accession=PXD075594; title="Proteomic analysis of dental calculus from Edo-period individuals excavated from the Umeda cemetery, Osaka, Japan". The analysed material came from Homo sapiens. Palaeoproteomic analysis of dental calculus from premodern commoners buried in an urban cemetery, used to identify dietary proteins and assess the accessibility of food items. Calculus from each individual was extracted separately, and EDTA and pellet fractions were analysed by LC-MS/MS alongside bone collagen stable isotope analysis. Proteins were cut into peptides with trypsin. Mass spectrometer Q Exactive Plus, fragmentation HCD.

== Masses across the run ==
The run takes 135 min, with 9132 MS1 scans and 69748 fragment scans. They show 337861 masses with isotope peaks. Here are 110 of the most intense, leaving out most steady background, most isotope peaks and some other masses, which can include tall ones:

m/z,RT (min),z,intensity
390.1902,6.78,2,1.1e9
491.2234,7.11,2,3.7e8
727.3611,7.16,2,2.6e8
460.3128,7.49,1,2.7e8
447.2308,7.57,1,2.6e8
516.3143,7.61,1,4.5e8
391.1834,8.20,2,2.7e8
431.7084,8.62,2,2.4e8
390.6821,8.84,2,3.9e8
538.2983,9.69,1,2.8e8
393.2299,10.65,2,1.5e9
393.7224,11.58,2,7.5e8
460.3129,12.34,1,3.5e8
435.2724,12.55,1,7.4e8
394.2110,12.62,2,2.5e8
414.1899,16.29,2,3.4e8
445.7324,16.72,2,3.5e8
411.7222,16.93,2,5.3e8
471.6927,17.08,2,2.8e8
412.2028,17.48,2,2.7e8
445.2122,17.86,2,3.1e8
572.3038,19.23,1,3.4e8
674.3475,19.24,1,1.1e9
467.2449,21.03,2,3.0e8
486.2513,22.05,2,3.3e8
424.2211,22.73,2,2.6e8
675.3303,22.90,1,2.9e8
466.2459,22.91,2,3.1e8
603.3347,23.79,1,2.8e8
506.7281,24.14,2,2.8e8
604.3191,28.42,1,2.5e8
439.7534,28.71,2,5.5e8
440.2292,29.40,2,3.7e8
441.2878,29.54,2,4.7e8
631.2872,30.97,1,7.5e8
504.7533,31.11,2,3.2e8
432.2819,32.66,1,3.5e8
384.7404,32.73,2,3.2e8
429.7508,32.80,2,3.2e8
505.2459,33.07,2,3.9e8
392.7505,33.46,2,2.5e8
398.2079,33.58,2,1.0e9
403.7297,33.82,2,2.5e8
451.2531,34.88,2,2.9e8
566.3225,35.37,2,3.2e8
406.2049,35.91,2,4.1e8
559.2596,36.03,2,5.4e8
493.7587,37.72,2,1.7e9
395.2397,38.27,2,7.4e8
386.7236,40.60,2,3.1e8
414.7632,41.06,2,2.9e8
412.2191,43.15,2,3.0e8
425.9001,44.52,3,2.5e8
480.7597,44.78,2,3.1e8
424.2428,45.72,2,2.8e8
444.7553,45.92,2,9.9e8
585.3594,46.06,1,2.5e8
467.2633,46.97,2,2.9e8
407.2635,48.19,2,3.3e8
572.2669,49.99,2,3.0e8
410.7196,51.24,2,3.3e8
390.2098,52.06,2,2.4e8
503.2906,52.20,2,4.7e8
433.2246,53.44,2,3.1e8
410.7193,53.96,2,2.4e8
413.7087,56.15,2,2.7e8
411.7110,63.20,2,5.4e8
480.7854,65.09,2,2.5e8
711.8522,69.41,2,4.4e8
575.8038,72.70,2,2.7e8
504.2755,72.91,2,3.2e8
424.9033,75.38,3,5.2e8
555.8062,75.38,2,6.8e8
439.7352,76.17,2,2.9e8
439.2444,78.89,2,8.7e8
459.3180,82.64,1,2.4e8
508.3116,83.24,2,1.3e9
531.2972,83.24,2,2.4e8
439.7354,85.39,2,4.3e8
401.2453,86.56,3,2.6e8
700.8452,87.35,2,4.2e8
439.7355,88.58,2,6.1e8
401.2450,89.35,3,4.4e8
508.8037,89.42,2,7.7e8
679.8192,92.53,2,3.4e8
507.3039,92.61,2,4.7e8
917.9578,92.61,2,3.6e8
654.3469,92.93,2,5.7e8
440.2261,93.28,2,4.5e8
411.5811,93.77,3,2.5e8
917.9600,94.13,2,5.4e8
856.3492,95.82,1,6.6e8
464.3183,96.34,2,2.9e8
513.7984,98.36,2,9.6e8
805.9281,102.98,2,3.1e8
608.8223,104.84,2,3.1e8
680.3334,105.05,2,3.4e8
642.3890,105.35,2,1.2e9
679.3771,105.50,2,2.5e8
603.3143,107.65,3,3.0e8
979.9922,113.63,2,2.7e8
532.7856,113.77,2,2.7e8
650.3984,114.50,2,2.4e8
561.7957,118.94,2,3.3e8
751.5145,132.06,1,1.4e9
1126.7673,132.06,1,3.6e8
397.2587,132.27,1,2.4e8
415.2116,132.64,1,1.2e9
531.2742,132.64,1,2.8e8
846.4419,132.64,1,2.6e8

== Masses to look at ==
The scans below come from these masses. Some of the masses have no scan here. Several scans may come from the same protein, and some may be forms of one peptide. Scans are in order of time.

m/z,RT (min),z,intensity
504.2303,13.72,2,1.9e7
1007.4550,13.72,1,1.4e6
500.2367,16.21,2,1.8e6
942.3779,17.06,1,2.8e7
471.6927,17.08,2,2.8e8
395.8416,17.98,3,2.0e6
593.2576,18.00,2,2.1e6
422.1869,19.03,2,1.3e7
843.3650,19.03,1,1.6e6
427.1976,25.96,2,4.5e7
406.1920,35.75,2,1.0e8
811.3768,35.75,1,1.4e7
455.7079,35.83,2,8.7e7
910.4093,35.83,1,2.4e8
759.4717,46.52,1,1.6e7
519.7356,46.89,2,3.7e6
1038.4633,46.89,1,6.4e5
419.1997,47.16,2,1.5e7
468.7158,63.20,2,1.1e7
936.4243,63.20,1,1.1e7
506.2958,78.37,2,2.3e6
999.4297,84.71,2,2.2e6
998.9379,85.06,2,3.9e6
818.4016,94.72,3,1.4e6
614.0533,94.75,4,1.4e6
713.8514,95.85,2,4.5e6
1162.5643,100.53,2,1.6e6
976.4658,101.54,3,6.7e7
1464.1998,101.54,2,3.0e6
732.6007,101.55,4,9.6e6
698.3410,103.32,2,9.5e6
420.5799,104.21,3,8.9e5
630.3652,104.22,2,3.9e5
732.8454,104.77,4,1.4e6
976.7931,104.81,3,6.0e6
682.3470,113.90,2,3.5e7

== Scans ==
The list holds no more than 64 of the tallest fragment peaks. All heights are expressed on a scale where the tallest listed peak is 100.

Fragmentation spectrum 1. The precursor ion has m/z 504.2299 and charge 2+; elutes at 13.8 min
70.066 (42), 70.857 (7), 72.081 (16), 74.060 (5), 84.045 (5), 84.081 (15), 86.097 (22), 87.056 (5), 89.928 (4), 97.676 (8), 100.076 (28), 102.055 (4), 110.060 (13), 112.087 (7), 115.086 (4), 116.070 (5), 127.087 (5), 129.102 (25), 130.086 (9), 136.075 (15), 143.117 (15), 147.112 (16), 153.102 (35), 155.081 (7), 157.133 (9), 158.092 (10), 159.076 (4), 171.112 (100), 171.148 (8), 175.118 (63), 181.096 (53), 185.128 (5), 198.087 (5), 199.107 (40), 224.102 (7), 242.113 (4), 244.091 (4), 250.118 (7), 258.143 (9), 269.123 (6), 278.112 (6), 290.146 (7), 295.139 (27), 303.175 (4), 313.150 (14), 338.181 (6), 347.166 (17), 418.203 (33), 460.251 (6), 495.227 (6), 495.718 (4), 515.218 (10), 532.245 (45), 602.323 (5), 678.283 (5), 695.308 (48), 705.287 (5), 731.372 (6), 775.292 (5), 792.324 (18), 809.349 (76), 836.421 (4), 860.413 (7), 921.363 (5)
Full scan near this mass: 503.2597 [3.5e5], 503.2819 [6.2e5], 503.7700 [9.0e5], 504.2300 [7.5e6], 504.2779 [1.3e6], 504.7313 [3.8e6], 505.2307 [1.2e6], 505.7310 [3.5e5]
Proposed peptide: [+26.0157]-ATNYNAGDR
P(correct): 90%
Competing matches: nothing close
Marked peaks:
171.112 → a2
809.349 → y7
175.118 → y1
181.096 → b2-H2O
695.308 → y6
532.245 → y5
70.066 → a1
199.107 → b2
418.203 → y4
295.139 → b3-H2O
792.324 → y7-NH3
347.166 → y3
136.075 → imm Y
313.150 → b3
515.218 → y5-NH3
158.092 → y1-NH3
112.087 → imm R-NH3
290.146 → y2
250.118 → int. NY-CO
495.227 → parent-H2O 2+
278.112 → int. NY
678.283 → y6-NH3
87.056 → imm N
74.060 → imm T
495.718 → parent-NH3 2+
244.091 → int. AGD

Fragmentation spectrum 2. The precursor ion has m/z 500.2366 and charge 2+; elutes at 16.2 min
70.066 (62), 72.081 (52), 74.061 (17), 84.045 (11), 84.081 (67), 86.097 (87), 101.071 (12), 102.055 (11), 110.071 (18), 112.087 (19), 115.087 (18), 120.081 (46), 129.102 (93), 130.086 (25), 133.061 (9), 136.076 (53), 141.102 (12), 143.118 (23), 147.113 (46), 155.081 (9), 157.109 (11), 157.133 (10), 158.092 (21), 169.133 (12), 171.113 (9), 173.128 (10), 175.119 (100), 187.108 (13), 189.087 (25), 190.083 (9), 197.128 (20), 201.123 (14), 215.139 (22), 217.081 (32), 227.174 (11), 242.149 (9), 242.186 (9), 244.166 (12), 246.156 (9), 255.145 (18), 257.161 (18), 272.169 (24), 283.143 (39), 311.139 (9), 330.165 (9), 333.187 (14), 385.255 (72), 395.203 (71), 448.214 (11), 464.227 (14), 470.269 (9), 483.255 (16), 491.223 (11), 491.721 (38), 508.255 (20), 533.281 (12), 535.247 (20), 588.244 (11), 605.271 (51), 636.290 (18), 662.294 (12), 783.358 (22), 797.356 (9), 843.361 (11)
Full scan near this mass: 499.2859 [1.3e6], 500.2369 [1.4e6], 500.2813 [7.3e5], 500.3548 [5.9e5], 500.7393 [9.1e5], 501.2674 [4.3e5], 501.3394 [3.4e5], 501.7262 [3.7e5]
Proposed peptide: RLGM[+31.9898]DGYR
P(correct): 85%
Competing matches: none of these, 15%
Marked peaks:
175.119 → y1
86.097 → imm L/I
395.203 → y3
136.076 → imm Y
605.271 → b5
491.721 → parent-NH3 2+
158.092 → y1-NH3
112.087 → imm R-NH3
662.294 → b6
843.361 → y7
588.244 → b5-NH3
157.109 → y1-H2O

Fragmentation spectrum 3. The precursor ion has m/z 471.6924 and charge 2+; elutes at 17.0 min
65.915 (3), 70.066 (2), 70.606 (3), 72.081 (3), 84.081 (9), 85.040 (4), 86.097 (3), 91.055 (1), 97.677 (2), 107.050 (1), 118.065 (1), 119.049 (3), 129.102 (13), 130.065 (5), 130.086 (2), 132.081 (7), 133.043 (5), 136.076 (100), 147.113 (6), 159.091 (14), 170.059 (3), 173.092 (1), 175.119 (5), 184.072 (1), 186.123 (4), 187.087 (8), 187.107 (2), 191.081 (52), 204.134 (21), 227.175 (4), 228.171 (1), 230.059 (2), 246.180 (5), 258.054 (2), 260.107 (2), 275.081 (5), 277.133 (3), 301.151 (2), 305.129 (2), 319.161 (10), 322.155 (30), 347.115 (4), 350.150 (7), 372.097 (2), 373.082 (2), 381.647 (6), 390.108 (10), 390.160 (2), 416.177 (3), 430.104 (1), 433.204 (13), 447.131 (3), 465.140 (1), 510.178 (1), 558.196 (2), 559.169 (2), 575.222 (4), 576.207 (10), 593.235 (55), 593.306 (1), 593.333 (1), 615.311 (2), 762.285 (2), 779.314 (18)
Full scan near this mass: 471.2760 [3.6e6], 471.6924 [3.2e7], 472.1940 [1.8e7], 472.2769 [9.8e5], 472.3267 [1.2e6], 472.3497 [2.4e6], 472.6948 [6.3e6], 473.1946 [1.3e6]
Proposed peptide: YWC[+57.0215]NDGK
P(correct): 99%
Competing matches: nothing close
Marked peaks:
136.076 → imm Y
593.235 → y5
322.155 → a2
204.134 → y2
779.314 → y6
159.091 → imm W
129.102 → y1-H2O
433.204 → y4
319.161 → y3
576.207 → y5-NH3
390.108 → int. C[+57.0215]ND
84.081 → imm K-NH3
350.150 → b2
381.647 → y6-NH3 2+
147.113 → y1
133.043 → imm C(cam)
275.081 → int. C[+57.0215]N
575.222 → y5-H2O
186.123 → y2-H2O
347.115 → int. WC[+57.0215]
416.177 → y4-NH3
447.131 → int. C[+57.0215]NDG
390.160 → y6 2+
187.107 → y2-NH3
130.086 → y1-NH3
762.285 → y6-NH3
301.151 → y3-H2O
510.178 → b3

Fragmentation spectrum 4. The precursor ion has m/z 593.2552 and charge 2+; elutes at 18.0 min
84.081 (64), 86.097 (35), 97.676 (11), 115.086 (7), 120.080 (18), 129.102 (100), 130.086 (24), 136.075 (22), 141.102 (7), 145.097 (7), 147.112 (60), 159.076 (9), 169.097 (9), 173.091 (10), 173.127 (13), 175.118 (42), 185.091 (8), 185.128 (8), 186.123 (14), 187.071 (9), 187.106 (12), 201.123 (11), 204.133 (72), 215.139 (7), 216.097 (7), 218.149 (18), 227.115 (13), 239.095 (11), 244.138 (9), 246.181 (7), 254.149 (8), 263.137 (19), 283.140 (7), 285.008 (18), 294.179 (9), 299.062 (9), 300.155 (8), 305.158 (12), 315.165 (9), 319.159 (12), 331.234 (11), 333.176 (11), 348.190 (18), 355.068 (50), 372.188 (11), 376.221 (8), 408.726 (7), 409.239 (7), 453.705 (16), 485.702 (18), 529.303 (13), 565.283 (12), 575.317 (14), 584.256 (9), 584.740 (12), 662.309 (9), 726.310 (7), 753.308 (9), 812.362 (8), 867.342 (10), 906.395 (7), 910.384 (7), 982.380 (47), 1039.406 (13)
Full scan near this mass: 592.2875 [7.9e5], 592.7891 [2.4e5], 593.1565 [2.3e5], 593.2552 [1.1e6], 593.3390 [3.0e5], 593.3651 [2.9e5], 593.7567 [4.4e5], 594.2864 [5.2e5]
Relative to scan 3, the neutral mass is about 243.13 Da heavier. Shared peaks include that scan's y1, y2 and y3. Moved by the same mass: that scan's b3 to 753.308 (b5 here).
Proposed peptide: SRYWC[+57.0215]NDGK
P(correct): 90%
Competing matches: nothing close
Marked peaks:
129.102 → y1-H2O
204.133 → y2
84.081 → imm K-NH3
147.112 → y1
982.380 → b7
130.086 → y1-NH3
136.075 → imm Y
186.123 → y2-H2O
227.115 → b2-NH3
1039.406 → b8
319.159 → y3
584.740 → parent-NH3 2+
187.106 → y2-NH3
867.342 → b6
244.138 → b2
753.308 → b5
584.256 → parent-H2O 2+

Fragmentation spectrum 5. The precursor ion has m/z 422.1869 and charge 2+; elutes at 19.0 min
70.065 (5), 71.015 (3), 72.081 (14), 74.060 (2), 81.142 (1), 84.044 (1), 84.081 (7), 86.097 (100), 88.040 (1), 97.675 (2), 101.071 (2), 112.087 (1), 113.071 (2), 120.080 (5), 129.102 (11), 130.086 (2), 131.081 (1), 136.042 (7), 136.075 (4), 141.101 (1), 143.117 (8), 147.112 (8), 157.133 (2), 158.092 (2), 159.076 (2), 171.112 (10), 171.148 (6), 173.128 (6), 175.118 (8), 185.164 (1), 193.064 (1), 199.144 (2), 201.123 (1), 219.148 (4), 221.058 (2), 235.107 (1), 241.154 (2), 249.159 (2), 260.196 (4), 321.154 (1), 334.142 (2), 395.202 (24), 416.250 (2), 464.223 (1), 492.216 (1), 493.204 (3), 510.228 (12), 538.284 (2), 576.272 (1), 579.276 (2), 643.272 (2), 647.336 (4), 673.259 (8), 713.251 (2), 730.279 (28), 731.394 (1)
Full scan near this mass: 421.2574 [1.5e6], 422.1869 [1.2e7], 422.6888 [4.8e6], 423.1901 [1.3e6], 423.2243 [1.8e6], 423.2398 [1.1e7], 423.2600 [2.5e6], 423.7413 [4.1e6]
Proposed peptide: LGM[+31.9898]DGYR
P(correct): 90%
Competing matches: nothing close
Marked peaks:
86.097 → imm L/I
730.279 → y6
395.202 → y3
510.228 → y4
171.112 → b2
673.259 → y5
143.117 → a2
175.118 → y1
136.075 → imm Y
493.204 → y4-NH3
221.058 → int. GM[+31.9898]
158.092 → y1-NH3
334.142 → b3
713.251 → y6-NH3
321.154 → y2-NH3
88.040 → imm D
193.064 → int. GM[+31.9898]-CO
492.216 → y4-H2O
112.087 → imm R-NH3

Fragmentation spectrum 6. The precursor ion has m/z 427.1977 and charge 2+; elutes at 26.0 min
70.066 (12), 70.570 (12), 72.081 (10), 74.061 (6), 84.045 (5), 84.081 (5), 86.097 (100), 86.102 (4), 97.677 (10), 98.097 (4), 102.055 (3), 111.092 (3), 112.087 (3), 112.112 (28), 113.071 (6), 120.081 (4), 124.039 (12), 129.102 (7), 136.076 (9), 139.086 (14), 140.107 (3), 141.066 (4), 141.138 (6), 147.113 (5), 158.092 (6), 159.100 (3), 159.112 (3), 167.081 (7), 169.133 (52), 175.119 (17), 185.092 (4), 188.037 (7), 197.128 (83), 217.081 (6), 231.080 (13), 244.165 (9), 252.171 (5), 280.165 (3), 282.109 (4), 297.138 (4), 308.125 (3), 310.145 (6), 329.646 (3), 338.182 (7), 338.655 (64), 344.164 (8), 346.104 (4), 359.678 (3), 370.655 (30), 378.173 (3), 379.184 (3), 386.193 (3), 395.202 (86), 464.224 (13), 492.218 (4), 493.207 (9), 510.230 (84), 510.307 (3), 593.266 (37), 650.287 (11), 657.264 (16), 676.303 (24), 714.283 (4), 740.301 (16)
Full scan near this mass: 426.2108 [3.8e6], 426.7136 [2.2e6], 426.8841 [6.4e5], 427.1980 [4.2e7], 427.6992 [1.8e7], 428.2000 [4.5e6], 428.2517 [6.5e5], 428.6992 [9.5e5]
Against scan 5, this peptide measures about 10.02 Da heavier. The peaks in common include scan 5's y1, y3 and y4. Shifted by that mass: scan 5's b3 to 344.164.
Proposed peptide: [+26.0157]-LGM[+15.9949]DGYR
P(correct): 80%
Competing matches: none of these, 20%
Marked peaks:
86.097 → imm L/I
395.202 → y3
510.230 → y4
197.128 → b2
169.133 → a2
593.266 → y5-CH4SO
112.112 → a1
175.119 → y1
657.264 → y5
650.287 → y6-CH4SO
493.207 → y4-NH3
136.076 → imm Y
344.164 → b3
338.182 → y2
158.092 → y1-NH3
714.283 → y6
492.218 → y4-H2O
280.165 → b3-CH4SO
378.173 → y3-NH3
140.107 → b1
112.087 → imm R-NH3

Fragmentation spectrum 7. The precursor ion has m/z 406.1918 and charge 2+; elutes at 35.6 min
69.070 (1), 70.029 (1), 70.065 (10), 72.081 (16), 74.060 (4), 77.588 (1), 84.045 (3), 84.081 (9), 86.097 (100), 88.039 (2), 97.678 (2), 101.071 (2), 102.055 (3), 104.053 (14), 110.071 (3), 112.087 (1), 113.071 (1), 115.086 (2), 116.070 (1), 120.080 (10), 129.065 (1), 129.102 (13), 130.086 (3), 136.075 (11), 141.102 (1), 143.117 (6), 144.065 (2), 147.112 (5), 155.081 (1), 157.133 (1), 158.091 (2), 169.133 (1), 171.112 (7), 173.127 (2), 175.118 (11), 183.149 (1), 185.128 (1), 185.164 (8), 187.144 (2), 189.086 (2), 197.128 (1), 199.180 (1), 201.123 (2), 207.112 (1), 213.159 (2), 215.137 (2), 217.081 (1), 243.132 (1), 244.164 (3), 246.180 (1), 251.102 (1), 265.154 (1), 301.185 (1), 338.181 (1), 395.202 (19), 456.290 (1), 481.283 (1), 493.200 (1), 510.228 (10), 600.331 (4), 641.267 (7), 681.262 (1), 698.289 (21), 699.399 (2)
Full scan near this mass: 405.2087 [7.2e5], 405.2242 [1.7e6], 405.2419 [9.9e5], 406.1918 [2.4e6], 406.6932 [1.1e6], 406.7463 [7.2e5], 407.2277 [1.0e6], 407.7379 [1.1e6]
Against scan 5, the neutral mass is about 31.99 Da lighter. Recurring here: scan 5's b2, y1, y3 and y4. Moved by the same mass: that scan's y5 to 641.267, y6 to 698.289.
Proposed peptide: LGMDGYR
P(correct): 99%
Competing matches: nothing close
Marked peaks:
86.097 → imm L/I
698.289 → y6
395.202 → y3
104.053 → imm M
136.075 → imm Y
175.118 → y1
510.228 → y4
171.112 → b2
641.267 → y5
143.117 → a2
158.091 → y1-NH3
88.039 → imm D
338.181 → y2
493.200 → y4-NH3
112.087 → imm R-NH3
681.262 → y6-NH3

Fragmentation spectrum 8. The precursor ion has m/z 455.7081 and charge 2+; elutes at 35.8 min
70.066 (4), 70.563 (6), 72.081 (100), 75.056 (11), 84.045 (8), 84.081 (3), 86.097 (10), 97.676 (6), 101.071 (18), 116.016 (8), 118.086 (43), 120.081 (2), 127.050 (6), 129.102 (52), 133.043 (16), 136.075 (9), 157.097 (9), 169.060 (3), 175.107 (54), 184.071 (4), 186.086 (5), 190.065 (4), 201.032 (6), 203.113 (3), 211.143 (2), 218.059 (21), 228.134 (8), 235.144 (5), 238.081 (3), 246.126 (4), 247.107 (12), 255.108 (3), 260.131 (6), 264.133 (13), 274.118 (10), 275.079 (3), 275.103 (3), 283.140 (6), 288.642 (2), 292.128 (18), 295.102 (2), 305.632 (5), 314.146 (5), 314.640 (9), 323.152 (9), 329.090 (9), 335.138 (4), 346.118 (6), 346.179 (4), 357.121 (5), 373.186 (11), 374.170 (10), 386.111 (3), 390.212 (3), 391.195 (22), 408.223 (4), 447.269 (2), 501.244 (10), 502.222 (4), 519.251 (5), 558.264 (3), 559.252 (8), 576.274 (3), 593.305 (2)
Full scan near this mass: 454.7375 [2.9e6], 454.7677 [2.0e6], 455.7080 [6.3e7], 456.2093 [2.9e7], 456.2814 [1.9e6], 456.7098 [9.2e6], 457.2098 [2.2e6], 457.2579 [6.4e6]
Proposed peptide: QYVQGC[+57.0215]GV
P(correct): 98%
Competing matches: nothing close
Marked peaks:
72.081 → imm V
175.107 → y2
118.086 → y1
391.195 → b3
218.059 → int. GC[+57.0215]
101.071 → a1
292.128 → b2
133.043 → imm C(cam)
264.133 → a2
373.186 → b3-H2O
274.118 → b2-H2O
501.244 → b4-H2O
374.170 → b3-NH3
157.097 → y2-H2O
136.075 → imm Y
84.045 → imm Q-NH3
559.252 → b5-NH3
228.134 → int. VQ
346.118 → int. QGC[+57.0215]
186.086 → int. QG
519.251 → b4
190.065 → int. GC[+57.0215]-CO
335.138 → y3
502.222 → b4-NH3
576.274 → b5
275.079 → int. GC[+57.0215]G
558.264 → b5-H2O
275.103 → b2-NH3

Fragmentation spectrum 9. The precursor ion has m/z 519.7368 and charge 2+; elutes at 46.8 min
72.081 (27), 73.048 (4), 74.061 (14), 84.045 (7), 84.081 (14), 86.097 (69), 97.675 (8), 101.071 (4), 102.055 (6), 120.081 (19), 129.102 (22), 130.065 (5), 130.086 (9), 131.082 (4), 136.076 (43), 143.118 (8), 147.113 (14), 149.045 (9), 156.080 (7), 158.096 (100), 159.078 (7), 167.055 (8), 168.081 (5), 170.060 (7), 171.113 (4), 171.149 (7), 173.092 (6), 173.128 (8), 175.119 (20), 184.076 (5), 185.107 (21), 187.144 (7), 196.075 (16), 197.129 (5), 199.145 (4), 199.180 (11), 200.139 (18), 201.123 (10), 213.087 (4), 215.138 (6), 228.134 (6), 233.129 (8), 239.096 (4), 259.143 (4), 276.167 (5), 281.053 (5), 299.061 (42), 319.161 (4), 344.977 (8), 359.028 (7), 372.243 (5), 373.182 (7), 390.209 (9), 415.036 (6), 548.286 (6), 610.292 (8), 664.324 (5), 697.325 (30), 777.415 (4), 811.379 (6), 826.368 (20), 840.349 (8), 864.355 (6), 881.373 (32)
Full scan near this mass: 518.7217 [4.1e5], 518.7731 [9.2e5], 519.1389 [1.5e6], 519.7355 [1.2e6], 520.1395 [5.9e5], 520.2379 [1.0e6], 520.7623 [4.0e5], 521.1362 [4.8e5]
Proposed peptide: [+26.0157]-WESGYNTR
P(correct): 90%
Competing matches: nothing close
Marked peaks:
136.076 → imm Y
697.325 → y6
185.107 → a1
175.119 → y1
826.368 → y7
74.061 → imm T
390.209 → y3
610.292 → y5
373.182 → y3-NH3
84.045 → imm E-H2O
102.055 → imm E
864.355 → b7
276.167 → y2
259.143 → y2-NH3

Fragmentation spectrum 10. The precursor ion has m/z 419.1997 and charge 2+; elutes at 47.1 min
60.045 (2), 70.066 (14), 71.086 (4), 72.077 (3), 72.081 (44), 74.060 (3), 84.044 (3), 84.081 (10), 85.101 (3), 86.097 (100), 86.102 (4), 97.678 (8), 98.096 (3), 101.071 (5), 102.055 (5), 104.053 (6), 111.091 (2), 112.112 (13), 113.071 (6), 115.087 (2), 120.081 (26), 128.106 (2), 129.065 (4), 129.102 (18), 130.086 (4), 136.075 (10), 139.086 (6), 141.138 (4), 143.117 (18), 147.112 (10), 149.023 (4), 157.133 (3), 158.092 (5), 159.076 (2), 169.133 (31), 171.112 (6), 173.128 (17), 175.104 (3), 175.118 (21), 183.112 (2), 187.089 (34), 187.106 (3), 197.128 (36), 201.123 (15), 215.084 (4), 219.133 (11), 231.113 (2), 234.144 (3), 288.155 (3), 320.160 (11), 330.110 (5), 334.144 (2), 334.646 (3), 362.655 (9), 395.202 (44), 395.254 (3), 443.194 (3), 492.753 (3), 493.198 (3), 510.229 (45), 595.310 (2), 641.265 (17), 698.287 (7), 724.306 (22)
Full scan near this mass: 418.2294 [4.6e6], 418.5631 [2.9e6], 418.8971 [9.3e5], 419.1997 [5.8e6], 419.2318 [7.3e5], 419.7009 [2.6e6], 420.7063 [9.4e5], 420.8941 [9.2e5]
Against scan 7, the neutral mass is about 26.02 Da heavier. The peaks in common include that scan's y1, y3, y4, y5 and y6. Moved by the same mass: that scan's b2 to 197.128.
Proposed peptide: [+26.0157]-LGMDGYR
P(correct): 75%
Competing matches: none of these, 25%
Marked peaks:
86.097 → imm L/I
510.229 → y4
395.202 → y3
197.128 → b2
169.133 → a2
175.118 → y1
641.265 → y5
112.112 → a1
136.075 → imm Y
698.287 → y6
104.053 → imm M
158.092 → y1-NH3
443.194 → b4
493.198 → y4-NH3

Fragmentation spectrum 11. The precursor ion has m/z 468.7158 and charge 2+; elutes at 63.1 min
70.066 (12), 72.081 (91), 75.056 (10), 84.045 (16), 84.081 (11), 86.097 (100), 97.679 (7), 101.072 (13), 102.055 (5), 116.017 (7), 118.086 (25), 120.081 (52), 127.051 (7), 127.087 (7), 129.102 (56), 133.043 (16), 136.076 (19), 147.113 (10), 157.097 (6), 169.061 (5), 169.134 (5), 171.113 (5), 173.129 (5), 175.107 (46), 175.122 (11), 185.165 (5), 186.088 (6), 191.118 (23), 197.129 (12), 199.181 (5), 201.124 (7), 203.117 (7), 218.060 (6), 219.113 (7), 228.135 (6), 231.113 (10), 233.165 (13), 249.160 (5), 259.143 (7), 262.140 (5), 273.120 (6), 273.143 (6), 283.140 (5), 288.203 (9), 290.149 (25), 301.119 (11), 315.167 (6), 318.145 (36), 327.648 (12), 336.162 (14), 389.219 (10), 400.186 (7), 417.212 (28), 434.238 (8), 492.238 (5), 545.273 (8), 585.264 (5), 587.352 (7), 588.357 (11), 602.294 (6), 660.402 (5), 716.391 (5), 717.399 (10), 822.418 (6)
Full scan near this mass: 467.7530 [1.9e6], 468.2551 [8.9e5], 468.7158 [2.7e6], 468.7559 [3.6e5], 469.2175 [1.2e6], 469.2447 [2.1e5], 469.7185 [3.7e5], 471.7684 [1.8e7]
Relative to scan 8, the neutral mass is about 26.02 Da heavier. The peaks in common include that scan's y1 and y2. Shifted by that mass: that scan's b2 to 318.145, b3 to 417.212, b4 to 545.273, b5 to 602.294.
Proposed peptide: [+26.0157]-QYVQGC[+57.0215]GV
P(correct): 85%
Competing matches: none of these, 15%
Marked peaks:
72.081 → imm V
175.107 → y2
318.145 → b2
417.212 → b3
118.086 → y1
290.149 → a2
136.076 → imm Y
84.045 → imm Q-NH3
133.043 → imm C(cam)
101.072 → imm Q
301.119 → b2-NH3
389.219 → a3
545.273 → b4
127.087 → a1
400.186 → b3-NH3
157.097 → y2-H2O
602.294 → b5
585.264 → b5-NH3

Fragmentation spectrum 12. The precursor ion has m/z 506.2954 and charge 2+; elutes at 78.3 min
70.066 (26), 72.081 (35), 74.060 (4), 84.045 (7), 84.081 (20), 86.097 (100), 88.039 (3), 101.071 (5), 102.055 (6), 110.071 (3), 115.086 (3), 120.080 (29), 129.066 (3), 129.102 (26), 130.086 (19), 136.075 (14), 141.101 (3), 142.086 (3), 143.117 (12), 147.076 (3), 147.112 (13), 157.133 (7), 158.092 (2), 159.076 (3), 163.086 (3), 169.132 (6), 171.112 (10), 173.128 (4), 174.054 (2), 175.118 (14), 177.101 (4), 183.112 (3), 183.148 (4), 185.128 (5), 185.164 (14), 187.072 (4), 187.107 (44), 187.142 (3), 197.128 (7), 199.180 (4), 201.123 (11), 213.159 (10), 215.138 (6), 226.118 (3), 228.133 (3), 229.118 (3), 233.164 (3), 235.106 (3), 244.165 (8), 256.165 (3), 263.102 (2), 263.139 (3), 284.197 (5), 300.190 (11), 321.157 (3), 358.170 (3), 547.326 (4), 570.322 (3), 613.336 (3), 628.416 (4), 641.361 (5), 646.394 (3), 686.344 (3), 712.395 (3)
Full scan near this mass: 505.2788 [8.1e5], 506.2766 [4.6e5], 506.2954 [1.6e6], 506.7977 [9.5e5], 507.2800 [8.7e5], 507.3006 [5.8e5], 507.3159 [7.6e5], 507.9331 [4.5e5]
Proposed peptide: unidentified

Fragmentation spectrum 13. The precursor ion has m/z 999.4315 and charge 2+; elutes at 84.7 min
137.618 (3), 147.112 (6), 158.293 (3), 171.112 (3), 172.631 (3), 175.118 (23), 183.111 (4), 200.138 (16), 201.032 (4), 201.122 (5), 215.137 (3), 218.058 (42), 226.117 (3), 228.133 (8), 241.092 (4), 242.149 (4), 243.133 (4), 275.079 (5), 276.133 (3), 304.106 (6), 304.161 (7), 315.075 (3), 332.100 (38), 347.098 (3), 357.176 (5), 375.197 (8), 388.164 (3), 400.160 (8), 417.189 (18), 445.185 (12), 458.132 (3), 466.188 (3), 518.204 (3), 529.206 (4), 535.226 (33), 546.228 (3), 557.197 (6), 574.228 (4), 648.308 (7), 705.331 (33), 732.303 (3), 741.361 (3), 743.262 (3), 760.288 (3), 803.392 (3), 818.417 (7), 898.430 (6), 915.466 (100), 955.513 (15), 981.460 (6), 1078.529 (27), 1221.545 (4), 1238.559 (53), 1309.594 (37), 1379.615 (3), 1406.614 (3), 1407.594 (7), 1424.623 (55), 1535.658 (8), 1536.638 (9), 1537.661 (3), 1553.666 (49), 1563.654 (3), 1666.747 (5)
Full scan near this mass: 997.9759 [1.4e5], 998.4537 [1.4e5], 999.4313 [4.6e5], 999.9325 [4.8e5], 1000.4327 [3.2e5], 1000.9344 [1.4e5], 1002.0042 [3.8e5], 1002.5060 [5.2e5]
Proposed peptide: GC[+57.0215]NIEN[+0.9840]AC[+57.0215]YPLGIC[+57.0215]AER
P(correct): 99%
Competing matches: nothing close
Marked peaks:
915.466 → y8
1424.623 → y12
1238.559 → y10
1553.666 → y13
218.058 → b2
332.100 → b3
1309.594 → y11
535.226 → y4
705.331 → y6
1078.529 → y9
175.118 → y1
417.189 → a4
200.138 → int. NI-CO
445.185 → b4
1536.638 → y13-NH3
228.133 → int. NI
1535.658 → y13-H2O
375.197 → y3
818.417 → y7
648.308 → y5
304.161 → y2
1407.594 → y12-NH3
557.197 → b5-NH3
304.106 → a3
1666.747 → y14
357.176 → int. NIE
275.079 → int. C[+57.0215]N
243.133 → int. IE
574.228 → b5
1406.614 → y12-H2O
760.288 → b7
215.137 → int. IE-CO
518.204 → y4-NH3
546.228 → a5
347.098 → int. N[+0.9840]AC[+57.0215]
388.164 → int. C[+57.0215]NI
315.075 → b3-NH3
743.262 → b7-NH3
171.112 → int. LG

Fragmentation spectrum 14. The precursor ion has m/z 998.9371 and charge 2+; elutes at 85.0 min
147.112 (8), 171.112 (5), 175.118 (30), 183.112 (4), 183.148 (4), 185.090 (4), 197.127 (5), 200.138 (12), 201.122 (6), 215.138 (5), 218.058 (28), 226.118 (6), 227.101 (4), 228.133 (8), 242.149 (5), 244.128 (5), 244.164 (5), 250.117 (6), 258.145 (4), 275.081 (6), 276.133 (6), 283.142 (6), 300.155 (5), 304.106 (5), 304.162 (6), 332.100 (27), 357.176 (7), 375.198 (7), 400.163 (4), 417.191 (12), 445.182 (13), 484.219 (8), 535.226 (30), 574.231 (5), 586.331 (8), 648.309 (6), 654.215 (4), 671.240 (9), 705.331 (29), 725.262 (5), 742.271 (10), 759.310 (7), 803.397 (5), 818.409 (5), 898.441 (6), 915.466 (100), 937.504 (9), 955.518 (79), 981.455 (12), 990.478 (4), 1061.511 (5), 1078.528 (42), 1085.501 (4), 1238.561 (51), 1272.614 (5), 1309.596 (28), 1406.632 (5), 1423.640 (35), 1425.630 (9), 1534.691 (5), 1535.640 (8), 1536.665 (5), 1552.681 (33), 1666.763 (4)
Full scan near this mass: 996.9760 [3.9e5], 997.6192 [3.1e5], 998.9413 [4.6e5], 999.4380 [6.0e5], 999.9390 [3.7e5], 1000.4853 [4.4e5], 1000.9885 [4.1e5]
Compared with scan 13, this peptide measures about 0.99 Da lighter. Shared peaks include that scan's y4, y5, y6, y7, y8, y9, y10 and y11. Moved by the same mass: that scan's b7 to 759.310, y12 to 1423.640, y13 to 1552.681.
Proposed peptide: GC[+57.0215]NIENAC[+57.0215]YPLGIC[+57.0215]AER
P(correct): 99%
Competing matches: nothing close
Marked peaks:
915.466 → y8
1238.561 → y10
1078.528 → y9
1423.640 → y12
1552.681 → y13
535.226 → y4
175.118 → y1
705.331 → y6
1309.596 → y11
218.058 → b2
332.100 → b3
445.182 → b4
200.138 → int. NI-CO
417.191 → a4
671.240 → b6-NH3
228.133 → int. NI
357.176 → int. NIE
375.198 → y3
759.310 → b7
648.309 → y5
304.162 → y2
275.081 → int. C[+57.0215]N
898.441 → y8-NH3
818.409 → y7
304.106 → a3
1061.511 → y9-NH3
574.231 → b5
171.112 → int. LG

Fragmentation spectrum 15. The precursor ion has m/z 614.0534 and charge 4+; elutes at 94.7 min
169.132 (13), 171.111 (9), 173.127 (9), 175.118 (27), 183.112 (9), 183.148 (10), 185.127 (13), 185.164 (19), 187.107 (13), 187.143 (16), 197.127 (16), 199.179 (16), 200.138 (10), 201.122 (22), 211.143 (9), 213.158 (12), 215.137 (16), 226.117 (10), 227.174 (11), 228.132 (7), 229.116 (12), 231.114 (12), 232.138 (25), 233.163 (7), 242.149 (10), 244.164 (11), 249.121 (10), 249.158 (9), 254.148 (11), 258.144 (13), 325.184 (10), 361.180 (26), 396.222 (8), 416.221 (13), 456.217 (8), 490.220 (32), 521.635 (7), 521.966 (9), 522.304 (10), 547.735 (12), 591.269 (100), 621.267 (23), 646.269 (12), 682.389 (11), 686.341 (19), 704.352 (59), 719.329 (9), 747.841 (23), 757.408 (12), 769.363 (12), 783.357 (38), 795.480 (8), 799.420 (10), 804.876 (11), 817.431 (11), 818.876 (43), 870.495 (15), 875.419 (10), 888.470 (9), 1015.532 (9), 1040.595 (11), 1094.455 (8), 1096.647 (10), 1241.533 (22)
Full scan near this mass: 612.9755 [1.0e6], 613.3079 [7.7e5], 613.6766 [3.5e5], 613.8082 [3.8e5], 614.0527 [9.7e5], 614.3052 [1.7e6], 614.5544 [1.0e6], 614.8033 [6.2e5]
Proposed peptide: KSAYC[+57.0215]PYSHFPVGAALLTQ[+0.9840]EGR
P(correct): 98%
Competing matches: nothing close
Marked peaks:
591.269 → y5
704.352 → y6
818.876 → b15 2+
783.357 → b14 2+
490.220 → y4
175.118 → y1
361.180 → y3
232.138 → y2
747.841 → b13 2+
621.267 → b10 2+
1241.533 → b10
686.341 → y6-H2O
197.127 → int. PV
215.137 → int. LT
187.143 → int. LT-CO
199.179 → int. LL-CO
185.127 → int. AL
169.132 → int. PV-CO
547.735 → b9 2+
817.431 → y7
254.148 → int. PVG
227.174 → int. LL
875.419 → b16 2+
325.184 → int. PVGA
799.420 → y7-H2O
888.470 → y8
719.329 → b12 2+
1094.455 → b9
396.222 → int. PVGAA
228.132 → int. VGA

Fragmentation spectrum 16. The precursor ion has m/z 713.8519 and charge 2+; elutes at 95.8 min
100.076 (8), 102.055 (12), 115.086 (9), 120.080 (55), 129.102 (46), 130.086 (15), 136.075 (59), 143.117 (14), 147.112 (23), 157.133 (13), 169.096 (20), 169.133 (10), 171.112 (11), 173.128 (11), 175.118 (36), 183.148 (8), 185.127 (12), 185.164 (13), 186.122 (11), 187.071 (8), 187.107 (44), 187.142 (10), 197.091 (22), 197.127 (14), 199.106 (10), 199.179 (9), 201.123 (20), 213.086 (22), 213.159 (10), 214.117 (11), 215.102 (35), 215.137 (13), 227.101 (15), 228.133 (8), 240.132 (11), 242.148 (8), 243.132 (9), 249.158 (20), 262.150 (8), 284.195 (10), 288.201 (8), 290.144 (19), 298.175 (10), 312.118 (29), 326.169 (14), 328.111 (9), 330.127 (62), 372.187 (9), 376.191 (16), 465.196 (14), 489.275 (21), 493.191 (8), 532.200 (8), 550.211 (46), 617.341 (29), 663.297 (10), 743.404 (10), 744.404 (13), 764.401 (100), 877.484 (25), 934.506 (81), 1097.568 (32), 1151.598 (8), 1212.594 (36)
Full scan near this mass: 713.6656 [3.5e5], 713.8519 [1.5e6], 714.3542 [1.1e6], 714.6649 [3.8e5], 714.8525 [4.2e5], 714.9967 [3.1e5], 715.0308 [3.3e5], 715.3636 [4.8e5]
Proposed peptide: [+26.0157]-STDYGIFQINSR
P(correct): 85%
Competing matches: none of these, 15%
Marked peaks:
764.401 → y6
934.506 → y8
330.127 → b3
136.075 → imm Y
120.080 → imm F
550.211 → b5
187.107 → a2
175.118 → y1
1212.594 → y10
215.102 → b2
1097.568 → y9
312.118 → b3-H2O
877.484 → y7
197.091 → b2-H2O
489.275 → y4
376.191 → y3
143.117 → int. GI-CO
465.196 → a4
171.112 → int. GI
663.297 → b6
532.200 → b5-H2O
242.148 → int. QI
228.133 → int. IN
262.150 → y2
493.191 → b4

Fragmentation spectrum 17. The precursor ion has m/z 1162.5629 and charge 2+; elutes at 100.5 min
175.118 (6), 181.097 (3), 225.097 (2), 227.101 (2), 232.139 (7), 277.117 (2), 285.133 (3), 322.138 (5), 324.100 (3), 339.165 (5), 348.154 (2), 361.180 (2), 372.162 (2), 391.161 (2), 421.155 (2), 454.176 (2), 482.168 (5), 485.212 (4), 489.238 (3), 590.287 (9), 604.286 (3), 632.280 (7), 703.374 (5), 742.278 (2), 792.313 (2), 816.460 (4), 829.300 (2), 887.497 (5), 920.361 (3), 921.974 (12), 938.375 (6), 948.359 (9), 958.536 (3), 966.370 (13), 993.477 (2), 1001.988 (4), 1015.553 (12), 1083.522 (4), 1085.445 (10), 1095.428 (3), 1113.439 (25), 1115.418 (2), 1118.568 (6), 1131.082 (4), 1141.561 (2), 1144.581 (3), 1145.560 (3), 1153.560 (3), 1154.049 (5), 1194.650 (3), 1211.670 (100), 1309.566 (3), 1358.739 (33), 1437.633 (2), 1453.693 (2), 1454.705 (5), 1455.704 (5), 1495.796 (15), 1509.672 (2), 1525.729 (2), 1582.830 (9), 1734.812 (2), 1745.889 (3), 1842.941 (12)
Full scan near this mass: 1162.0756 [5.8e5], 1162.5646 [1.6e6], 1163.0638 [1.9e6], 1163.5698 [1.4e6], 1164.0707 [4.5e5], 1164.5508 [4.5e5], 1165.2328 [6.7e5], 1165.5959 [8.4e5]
Against scan 15, this peptide measures about 129.07 Da lighter. Recurring here: that scan's y1, y2 and y3.
Proposed peptide: SAYC[+57.0215]PYSHFPVGAALLTQEGR
P(correct): 99%
Competing matches: nothing close
Marked peaks:
1211.670 → y12
1358.739 → y13
1113.439 → b9
1495.796 → y14
966.370 → b8
1842.941 → y17
921.974 → y17 2+
1015.553 → y10
1085.445 → a9
1582.830 → y15
948.359 → b8-H2O
590.287 → y5
632.280 → int. PYSHF
232.139 → y2
175.118 → y1
938.375 → a8
1154.049 → parent-NH3 2+
322.138 → b3
887.497 → y8
703.374 → y6
482.168 → b4
1001.988 → y18 2+
816.460 → y7
485.212 → int. PYSH
1083.522 → y19 2+
1095.428 → b9-H2O
285.133 → int. HF
1309.566 → b11
489.238 → y4
1194.650 → y12-NH3
324.100 → int. YC[+57.0215]
958.536 → y9
1153.560 → parent-H2O 2+
1745.889 → y16
372.162 → int. SHF
348.154 → int. PYS
361.180 → y3
742.278 → b6
1734.812 → b16
421.155 → int. YC[+57.0215]P
1437.633 → b13
454.176 → a4
993.477 → y18-NH3 2+
225.097 → int. SH

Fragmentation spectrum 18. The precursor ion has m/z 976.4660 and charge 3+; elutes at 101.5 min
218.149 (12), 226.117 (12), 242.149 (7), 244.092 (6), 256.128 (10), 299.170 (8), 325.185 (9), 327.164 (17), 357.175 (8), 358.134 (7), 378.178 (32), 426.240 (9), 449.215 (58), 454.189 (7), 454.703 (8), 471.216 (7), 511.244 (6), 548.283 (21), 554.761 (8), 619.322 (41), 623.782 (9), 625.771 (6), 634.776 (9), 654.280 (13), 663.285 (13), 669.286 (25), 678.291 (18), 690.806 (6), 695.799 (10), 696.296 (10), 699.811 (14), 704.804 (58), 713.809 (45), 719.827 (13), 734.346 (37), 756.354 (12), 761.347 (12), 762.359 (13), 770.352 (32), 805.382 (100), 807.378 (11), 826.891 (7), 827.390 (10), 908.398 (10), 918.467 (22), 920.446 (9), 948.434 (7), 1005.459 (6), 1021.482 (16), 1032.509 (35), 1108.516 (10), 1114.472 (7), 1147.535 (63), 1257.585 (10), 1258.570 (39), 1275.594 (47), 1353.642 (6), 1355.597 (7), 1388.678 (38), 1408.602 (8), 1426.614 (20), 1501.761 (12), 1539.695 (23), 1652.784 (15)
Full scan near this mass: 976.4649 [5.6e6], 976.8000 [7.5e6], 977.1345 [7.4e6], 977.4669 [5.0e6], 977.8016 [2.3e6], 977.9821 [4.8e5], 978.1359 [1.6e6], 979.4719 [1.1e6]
Proposed peptide: TPGAVNAC[+57.0215]HLSC[+57.0215]SALLQDNIADAVAC[+57.0215]AK
P(correct): 99%
Competing matches: nothing close
Marked peaks:
805.382 → y8
1147.535 → y11
449.215 → y4
704.804 → b14-H2O 2+
1275.594 → y12
713.809 → b14 2+
619.322 → y6
1258.570 → y12-NH3
1388.678 → y13
734.346 → y7
1032.509 → y10
770.352 → b15 2+
378.178 → y3
669.286 → b13-H2O 2+
1539.695 → b15
918.467 → y9
548.283 → y5
1426.614 → b14
678.291 → b13 2+
327.164 → b4
1021.482 → b10
1652.784 → b16
761.347 → b15-H2O 2+
226.117 → int. PGA
1501.761 → y14
218.149 → y2
1108.516 → b11
256.128 → b3
1257.585 → y12-H2O
908.398 → b9
827.390 → b16 2+ isotope
634.776 → b12 2+
325.185 → int. PGAV
357.175 → int. LQD
554.761 → b11 2+
1408.602 → b14-H2O
299.170 → a4
454.703 → b9 2+
242.149 → int. LQ
826.891 → b16 2+
471.216 → int. LQDN
358.134 → int. QDN
948.434 → b18 2+
511.244 → b10 2+
625.771 → b12-H2O 2+
1005.459 → b19 2+
244.092 → int. QD

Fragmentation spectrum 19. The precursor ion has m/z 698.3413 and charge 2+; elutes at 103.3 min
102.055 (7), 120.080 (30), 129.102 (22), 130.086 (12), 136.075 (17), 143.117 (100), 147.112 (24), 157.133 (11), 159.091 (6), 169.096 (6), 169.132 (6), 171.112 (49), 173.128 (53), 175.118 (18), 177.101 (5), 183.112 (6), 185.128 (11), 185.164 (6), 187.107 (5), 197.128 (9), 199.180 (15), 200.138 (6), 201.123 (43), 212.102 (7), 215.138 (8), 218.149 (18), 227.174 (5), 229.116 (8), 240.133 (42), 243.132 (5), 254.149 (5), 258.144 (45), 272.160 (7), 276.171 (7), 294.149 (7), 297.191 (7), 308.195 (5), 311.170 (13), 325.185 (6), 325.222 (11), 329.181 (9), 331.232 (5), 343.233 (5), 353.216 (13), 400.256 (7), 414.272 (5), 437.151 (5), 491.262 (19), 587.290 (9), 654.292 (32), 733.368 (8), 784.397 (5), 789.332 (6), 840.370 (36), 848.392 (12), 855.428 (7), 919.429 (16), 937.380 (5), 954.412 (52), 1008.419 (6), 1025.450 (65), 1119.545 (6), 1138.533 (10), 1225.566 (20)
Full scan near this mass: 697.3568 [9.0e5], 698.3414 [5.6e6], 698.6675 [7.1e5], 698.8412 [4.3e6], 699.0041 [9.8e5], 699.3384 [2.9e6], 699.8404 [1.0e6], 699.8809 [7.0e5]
Proposed peptide: GISLANWM[+31.9898]C[+57.0215]LAK
P(correct): 90%
Competing matches: nothing close
Marked peaks:
143.117 → a2
1025.450 → y8
954.412 → y7
171.112 → b2
258.144 → b3
201.123 → y2-NH3
240.133 → b3-H2O
840.370 → y6
654.292 → y5
147.112 → y1
129.102 → y1-H2O
1225.566 → y10
491.262 → y4
218.149 → y2
353.216 → b4-H2O
130.086 → y1-NH3
157.133 → int. LA-CO
185.128 → int. LA
1138.533 → y9
272.160 → int. SLA
159.091 → imm W
1008.419 → y8-NH3
200.138 → y2-H2O
331.232 → y3
254.149 → int. SLA-H2O
437.151 → int. M[+31.9898]C[+57.0215]L
937.380 → y7-NH3

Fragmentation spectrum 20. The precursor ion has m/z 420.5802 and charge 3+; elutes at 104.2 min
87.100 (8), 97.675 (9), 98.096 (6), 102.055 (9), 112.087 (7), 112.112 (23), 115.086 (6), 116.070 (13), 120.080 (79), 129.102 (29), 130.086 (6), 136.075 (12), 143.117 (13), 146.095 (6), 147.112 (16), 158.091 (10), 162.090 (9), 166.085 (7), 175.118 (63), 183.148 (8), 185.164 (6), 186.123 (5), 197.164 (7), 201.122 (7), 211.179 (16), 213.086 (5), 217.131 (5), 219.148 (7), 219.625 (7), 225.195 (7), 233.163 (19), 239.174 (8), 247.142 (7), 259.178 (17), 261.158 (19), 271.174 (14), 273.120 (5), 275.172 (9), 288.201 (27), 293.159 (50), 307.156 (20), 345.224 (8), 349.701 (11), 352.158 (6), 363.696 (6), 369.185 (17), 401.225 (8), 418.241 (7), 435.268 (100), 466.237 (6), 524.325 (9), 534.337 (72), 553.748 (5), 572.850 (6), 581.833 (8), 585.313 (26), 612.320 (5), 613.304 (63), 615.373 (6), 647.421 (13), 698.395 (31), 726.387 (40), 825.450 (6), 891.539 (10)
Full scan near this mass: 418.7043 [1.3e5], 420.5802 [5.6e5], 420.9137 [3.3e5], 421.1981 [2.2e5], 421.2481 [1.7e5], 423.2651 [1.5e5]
Proposed peptide: EC[+57.0215]LPLIVFLR
P(correct): 90%
Competing matches: nothing close
Marked peaks:
435.268 → y3
120.080 → imm F
534.337 → y4
613.304 → b5
175.118 → y1
726.387 → b6
288.201 → y2
233.163 → int. FL-CO
261.158 → int. FL
271.174 → y2-NH3
647.421 → y5
158.091 → y1-NH3
102.055 → a1
418.241 → y3-NH3
112.087 → imm R-NH3
219.148 → int. VF-CO
247.142 → int. VF
825.450 → b7

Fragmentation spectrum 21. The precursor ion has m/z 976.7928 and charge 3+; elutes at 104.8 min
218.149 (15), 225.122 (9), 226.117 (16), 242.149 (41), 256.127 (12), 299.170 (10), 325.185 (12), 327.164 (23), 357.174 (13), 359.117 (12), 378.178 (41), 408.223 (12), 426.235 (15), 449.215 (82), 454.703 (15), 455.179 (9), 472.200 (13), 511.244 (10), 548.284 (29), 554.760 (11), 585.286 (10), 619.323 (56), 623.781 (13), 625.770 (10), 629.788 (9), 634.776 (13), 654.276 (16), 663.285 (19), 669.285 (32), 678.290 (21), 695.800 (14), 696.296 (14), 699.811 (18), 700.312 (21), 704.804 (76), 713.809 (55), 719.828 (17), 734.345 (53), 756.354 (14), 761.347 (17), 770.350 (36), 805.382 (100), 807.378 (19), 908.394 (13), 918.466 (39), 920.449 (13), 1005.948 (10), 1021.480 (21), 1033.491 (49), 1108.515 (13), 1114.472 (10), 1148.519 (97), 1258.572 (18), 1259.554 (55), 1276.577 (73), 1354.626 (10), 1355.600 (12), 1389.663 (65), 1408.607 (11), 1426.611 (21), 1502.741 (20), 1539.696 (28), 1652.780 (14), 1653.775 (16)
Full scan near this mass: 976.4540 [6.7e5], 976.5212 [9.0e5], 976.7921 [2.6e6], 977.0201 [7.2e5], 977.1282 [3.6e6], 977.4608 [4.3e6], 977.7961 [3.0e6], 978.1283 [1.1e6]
Against scan 18, this peptide measures about 0.98 Da heavier. The peaks in common include that scan's y2, y3, y4, y5, y6, y7, y8 and y9. Moved by the same mass, divided by the ion's charge: scan 18's b19 2+ to 1005.948, y10 to 1033.491, y11 to 1148.519, y12 to 1276.577, y13 to 1389.663.
Proposed peptide: TPGAVNAC[+57.0215]HLSC[+57.0215]SALLQDN[+0.9840]IADAVAC[+57.0215]AK
P(correct): 99%
Competing matches: nothing close
Marked peaks:
805.382 → y8
1148.519 → y11
449.215 → y4
704.804 → b14-H2O 2+
1276.577 → y12
1389.663 → y13
619.323 → y6
1259.554 → y12-NH3
713.809 → b14 2+
734.345 → y7
1033.491 → y10
242.149 → int. LQ
378.178 → y3
918.466 → y9
770.350 → b15 2+
669.285 → b13-H2O 2+
548.284 → y5
1539.696 → b15
327.164 → b4
1021.480 → b10
678.290 → b13 2+
1426.611 → b14
1502.741 → y14
1258.572 → y12-H2O
761.347 → b15-H2O 2+
226.117 → int. PGA
1653.775 → b16 isotope
218.149 → y2
426.235 → b5
454.703 → b9 2+
1652.780 → b16
472.200 → int. LQDN[+0.9840]
1108.515 → b11
908.394 → b9
357.174 → int. LQD
634.776 → b12 2+
325.185 → int. PGAV
256.127 → b3
359.117 → int. QDN[+0.9840]
408.223 → b5-H2O
554.760 → b11 2+
1408.607 → b14-H2O
625.770 → b12-H2O 2+
299.170 → a4
1005.948 → b19 2+
511.244 → b10 2+
629.788 → y12-H2O 2+

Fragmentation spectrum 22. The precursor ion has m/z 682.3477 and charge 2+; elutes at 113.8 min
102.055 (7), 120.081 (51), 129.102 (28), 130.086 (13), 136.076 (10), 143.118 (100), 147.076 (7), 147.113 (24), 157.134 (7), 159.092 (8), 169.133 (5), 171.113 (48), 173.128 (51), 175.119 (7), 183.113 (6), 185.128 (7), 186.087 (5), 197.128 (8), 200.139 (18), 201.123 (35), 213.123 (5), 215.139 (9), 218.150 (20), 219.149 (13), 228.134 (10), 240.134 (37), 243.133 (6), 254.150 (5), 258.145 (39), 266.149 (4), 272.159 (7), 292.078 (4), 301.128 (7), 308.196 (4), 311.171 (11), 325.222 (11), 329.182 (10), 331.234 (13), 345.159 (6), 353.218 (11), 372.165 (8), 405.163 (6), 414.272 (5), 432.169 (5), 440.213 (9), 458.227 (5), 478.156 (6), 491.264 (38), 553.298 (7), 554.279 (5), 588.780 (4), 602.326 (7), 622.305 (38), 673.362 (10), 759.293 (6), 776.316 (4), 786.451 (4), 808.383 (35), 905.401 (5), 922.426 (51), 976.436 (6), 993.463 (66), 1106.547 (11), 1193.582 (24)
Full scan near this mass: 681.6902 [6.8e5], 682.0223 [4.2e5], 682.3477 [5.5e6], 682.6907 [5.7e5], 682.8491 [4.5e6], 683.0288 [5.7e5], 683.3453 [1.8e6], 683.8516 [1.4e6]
Compared with scan 19, this peptide measures about 31.99 Da lighter. The peaks in common include that scan's b2, b3, y1, y2, y3 and y4. Moved by the same mass: that scan's y5 to 622.305, y6 to 808.383, y7 to 922.426, y8 to 993.463, y9 to 1106.547.
Proposed peptide: GISLANWMC[+57.0215]LAK
P(correct): 99%
Competing matches: nothing close
Marked peaks:
143.118 → a2
993.463 → y8
922.426 → y7
171.113 → b2
258.145 → b3
622.305 → y5
491.264 → y4
240.134 → b3-H2O
808.383 → y6
201.123 → y2-NH3
129.102 → y1-H2O
147.113 → y1
1193.582 → y10
218.150 → y2
200.139 → y2-H2O
130.086 → y1-NH3
331.234 → y3
1106.547 → y9
353.218 → b4-H2O
372.165 → int. ANW
159.092 → imm W
272.159 → int. SLA
301.128 → int. NW
157.134 → int. LA-CO
185.128 → int. LA
976.436 → y8-NH3
345.159 → int. C[+57.0215]LA
405.163 → int. MC[+57.0215]L
478.156 → int. WMC[+57.0215]
254.150 → int. SLA-H2O
905.401 → y7-NH3
186.087 → int. AN
432.169 → int. NWM
588.780 → y10-NH3 2+
292.078 → int. MC[+57.0215]

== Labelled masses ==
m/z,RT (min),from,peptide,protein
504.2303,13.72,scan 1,[+26.0157]-ATNYNAGDR,LYZ
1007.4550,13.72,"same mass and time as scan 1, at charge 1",[+26.0157]-ATNYNAGDR,LYZ
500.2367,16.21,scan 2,RLGM[+31.9898]DGYR,LYZ
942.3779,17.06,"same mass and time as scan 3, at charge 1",YWC[+57.0215]NDGK,LYZ
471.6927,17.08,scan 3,YWC[+57.0215]NDGK,LYZ
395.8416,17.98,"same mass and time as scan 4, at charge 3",SRYWC[+57.0215]NDGK,LYZ
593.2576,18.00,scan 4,SRYWC[+57.0215]NDGK,LYZ
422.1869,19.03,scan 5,LGM[+31.9898]DGYR,LYZ
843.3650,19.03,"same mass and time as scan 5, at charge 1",LGM[+31.9898]DGYR,LYZ
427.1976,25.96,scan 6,[+26.0157]-LGM[+15.9949]DGYR (uncertain),"LYZ, if the peptide is right"
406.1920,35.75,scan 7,LGMDGYR,LYZ
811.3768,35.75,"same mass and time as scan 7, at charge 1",LGMDGYR,LYZ
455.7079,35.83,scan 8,QYVQGC[+57.0215]GV,LYZ
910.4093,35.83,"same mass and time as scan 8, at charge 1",QYVQGC[+57.0215]GV,LYZ
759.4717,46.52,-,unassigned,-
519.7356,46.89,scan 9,[+26.0157]-WESGYNTR,LYZ
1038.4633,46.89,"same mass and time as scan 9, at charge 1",[+26.0157]-WESGYNTR,LYZ
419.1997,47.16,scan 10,[+26.0157]-LGMDGYR (uncertain),"LYZ, if the peptide is right"
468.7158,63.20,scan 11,[+26.0157]-QYVQGC[+57.0215]GV,LYZ
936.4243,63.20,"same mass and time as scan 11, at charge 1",[+26.0157]-QYVQGC[+57.0215]GV,LYZ
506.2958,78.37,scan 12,unassigned,-
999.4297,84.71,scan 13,GC[+57.0215]NIEN[+0.9840]AC[+57.0215]YPLGIC[+57.0215]AER,CDA
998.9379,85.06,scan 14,GC[+57.0215]NIENAC[+57.0215]YPLGIC[+57.0215]AER,CDA
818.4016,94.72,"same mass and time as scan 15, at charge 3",KSAYC[+57.0215]PYSHFPVGAALLTQ[+0.9840]EGR,CDA
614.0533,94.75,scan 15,KSAYC[+57.0215]PYSHFPVGAALLTQ[+0.9840]EGR,CDA
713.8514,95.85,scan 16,[+26.0157]-STDYGIFQINSR,LYZ
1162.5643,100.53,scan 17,SAYC[+57.0215]PYSHFPVGAALLTQEGR,CDA
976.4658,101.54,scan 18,TPGAVNAC[+57.0215]HLSC[+57.0215]SALLQDNIADAVAC[+57.0215]AK,LYZ
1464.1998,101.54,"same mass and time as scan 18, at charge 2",TPGAVNAC[+57.0215]HLSC[+57.0215]SALLQDNIADAVAC[+57.0215]AK,LYZ
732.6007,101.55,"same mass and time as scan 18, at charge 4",TPGAVNAC[+57.0215]HLSC[+57.0215]SALLQDNIADAVAC[+57.0215]AK,LYZ
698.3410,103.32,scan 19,GISLANWM[+31.9898]C[+57.0215]LAK,LYZ
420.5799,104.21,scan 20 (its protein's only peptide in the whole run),EC[+57.0215]LPLIVFLR,RPS4Y1 (or a close relative) (rests on one peptide)
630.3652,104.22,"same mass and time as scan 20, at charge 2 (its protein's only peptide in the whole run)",EC[+57.0215]LPLIVFLR,RPS4Y1 (or a close relative) (rests on one peptide)
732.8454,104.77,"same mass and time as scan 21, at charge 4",TPGAVNAC[+57.0215]HLSC[+57.0215]SALLQDN[+0.9840]IADAVAC[+57.0215]AK,LYZ
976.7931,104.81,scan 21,TPGAVNAC[+57.0215]HLSC[+57.0215]SALLQDN[+0.9840]IADAVAC[+57.0215]AK,LYZ
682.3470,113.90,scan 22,GISLANWMC[+57.0215]LAK,LYZ

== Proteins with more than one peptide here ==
- Scans 1, 2, 3, 4, 5, 7, 8, 9, 11, 16, 18, 19, 21 and 22: 10 peptides of Lysozyme C (LYZ, P61626). These scans cover residues 32-115 and 141-148 of its 148 residues. Scans 6 and 10 may belong here too.
- Scans 13, 14, 15 and 17: 3 peptides of Cytidine deaminase (CDA, P32320). These scans cover residues 27-48 and 52-68 of its 146 residues.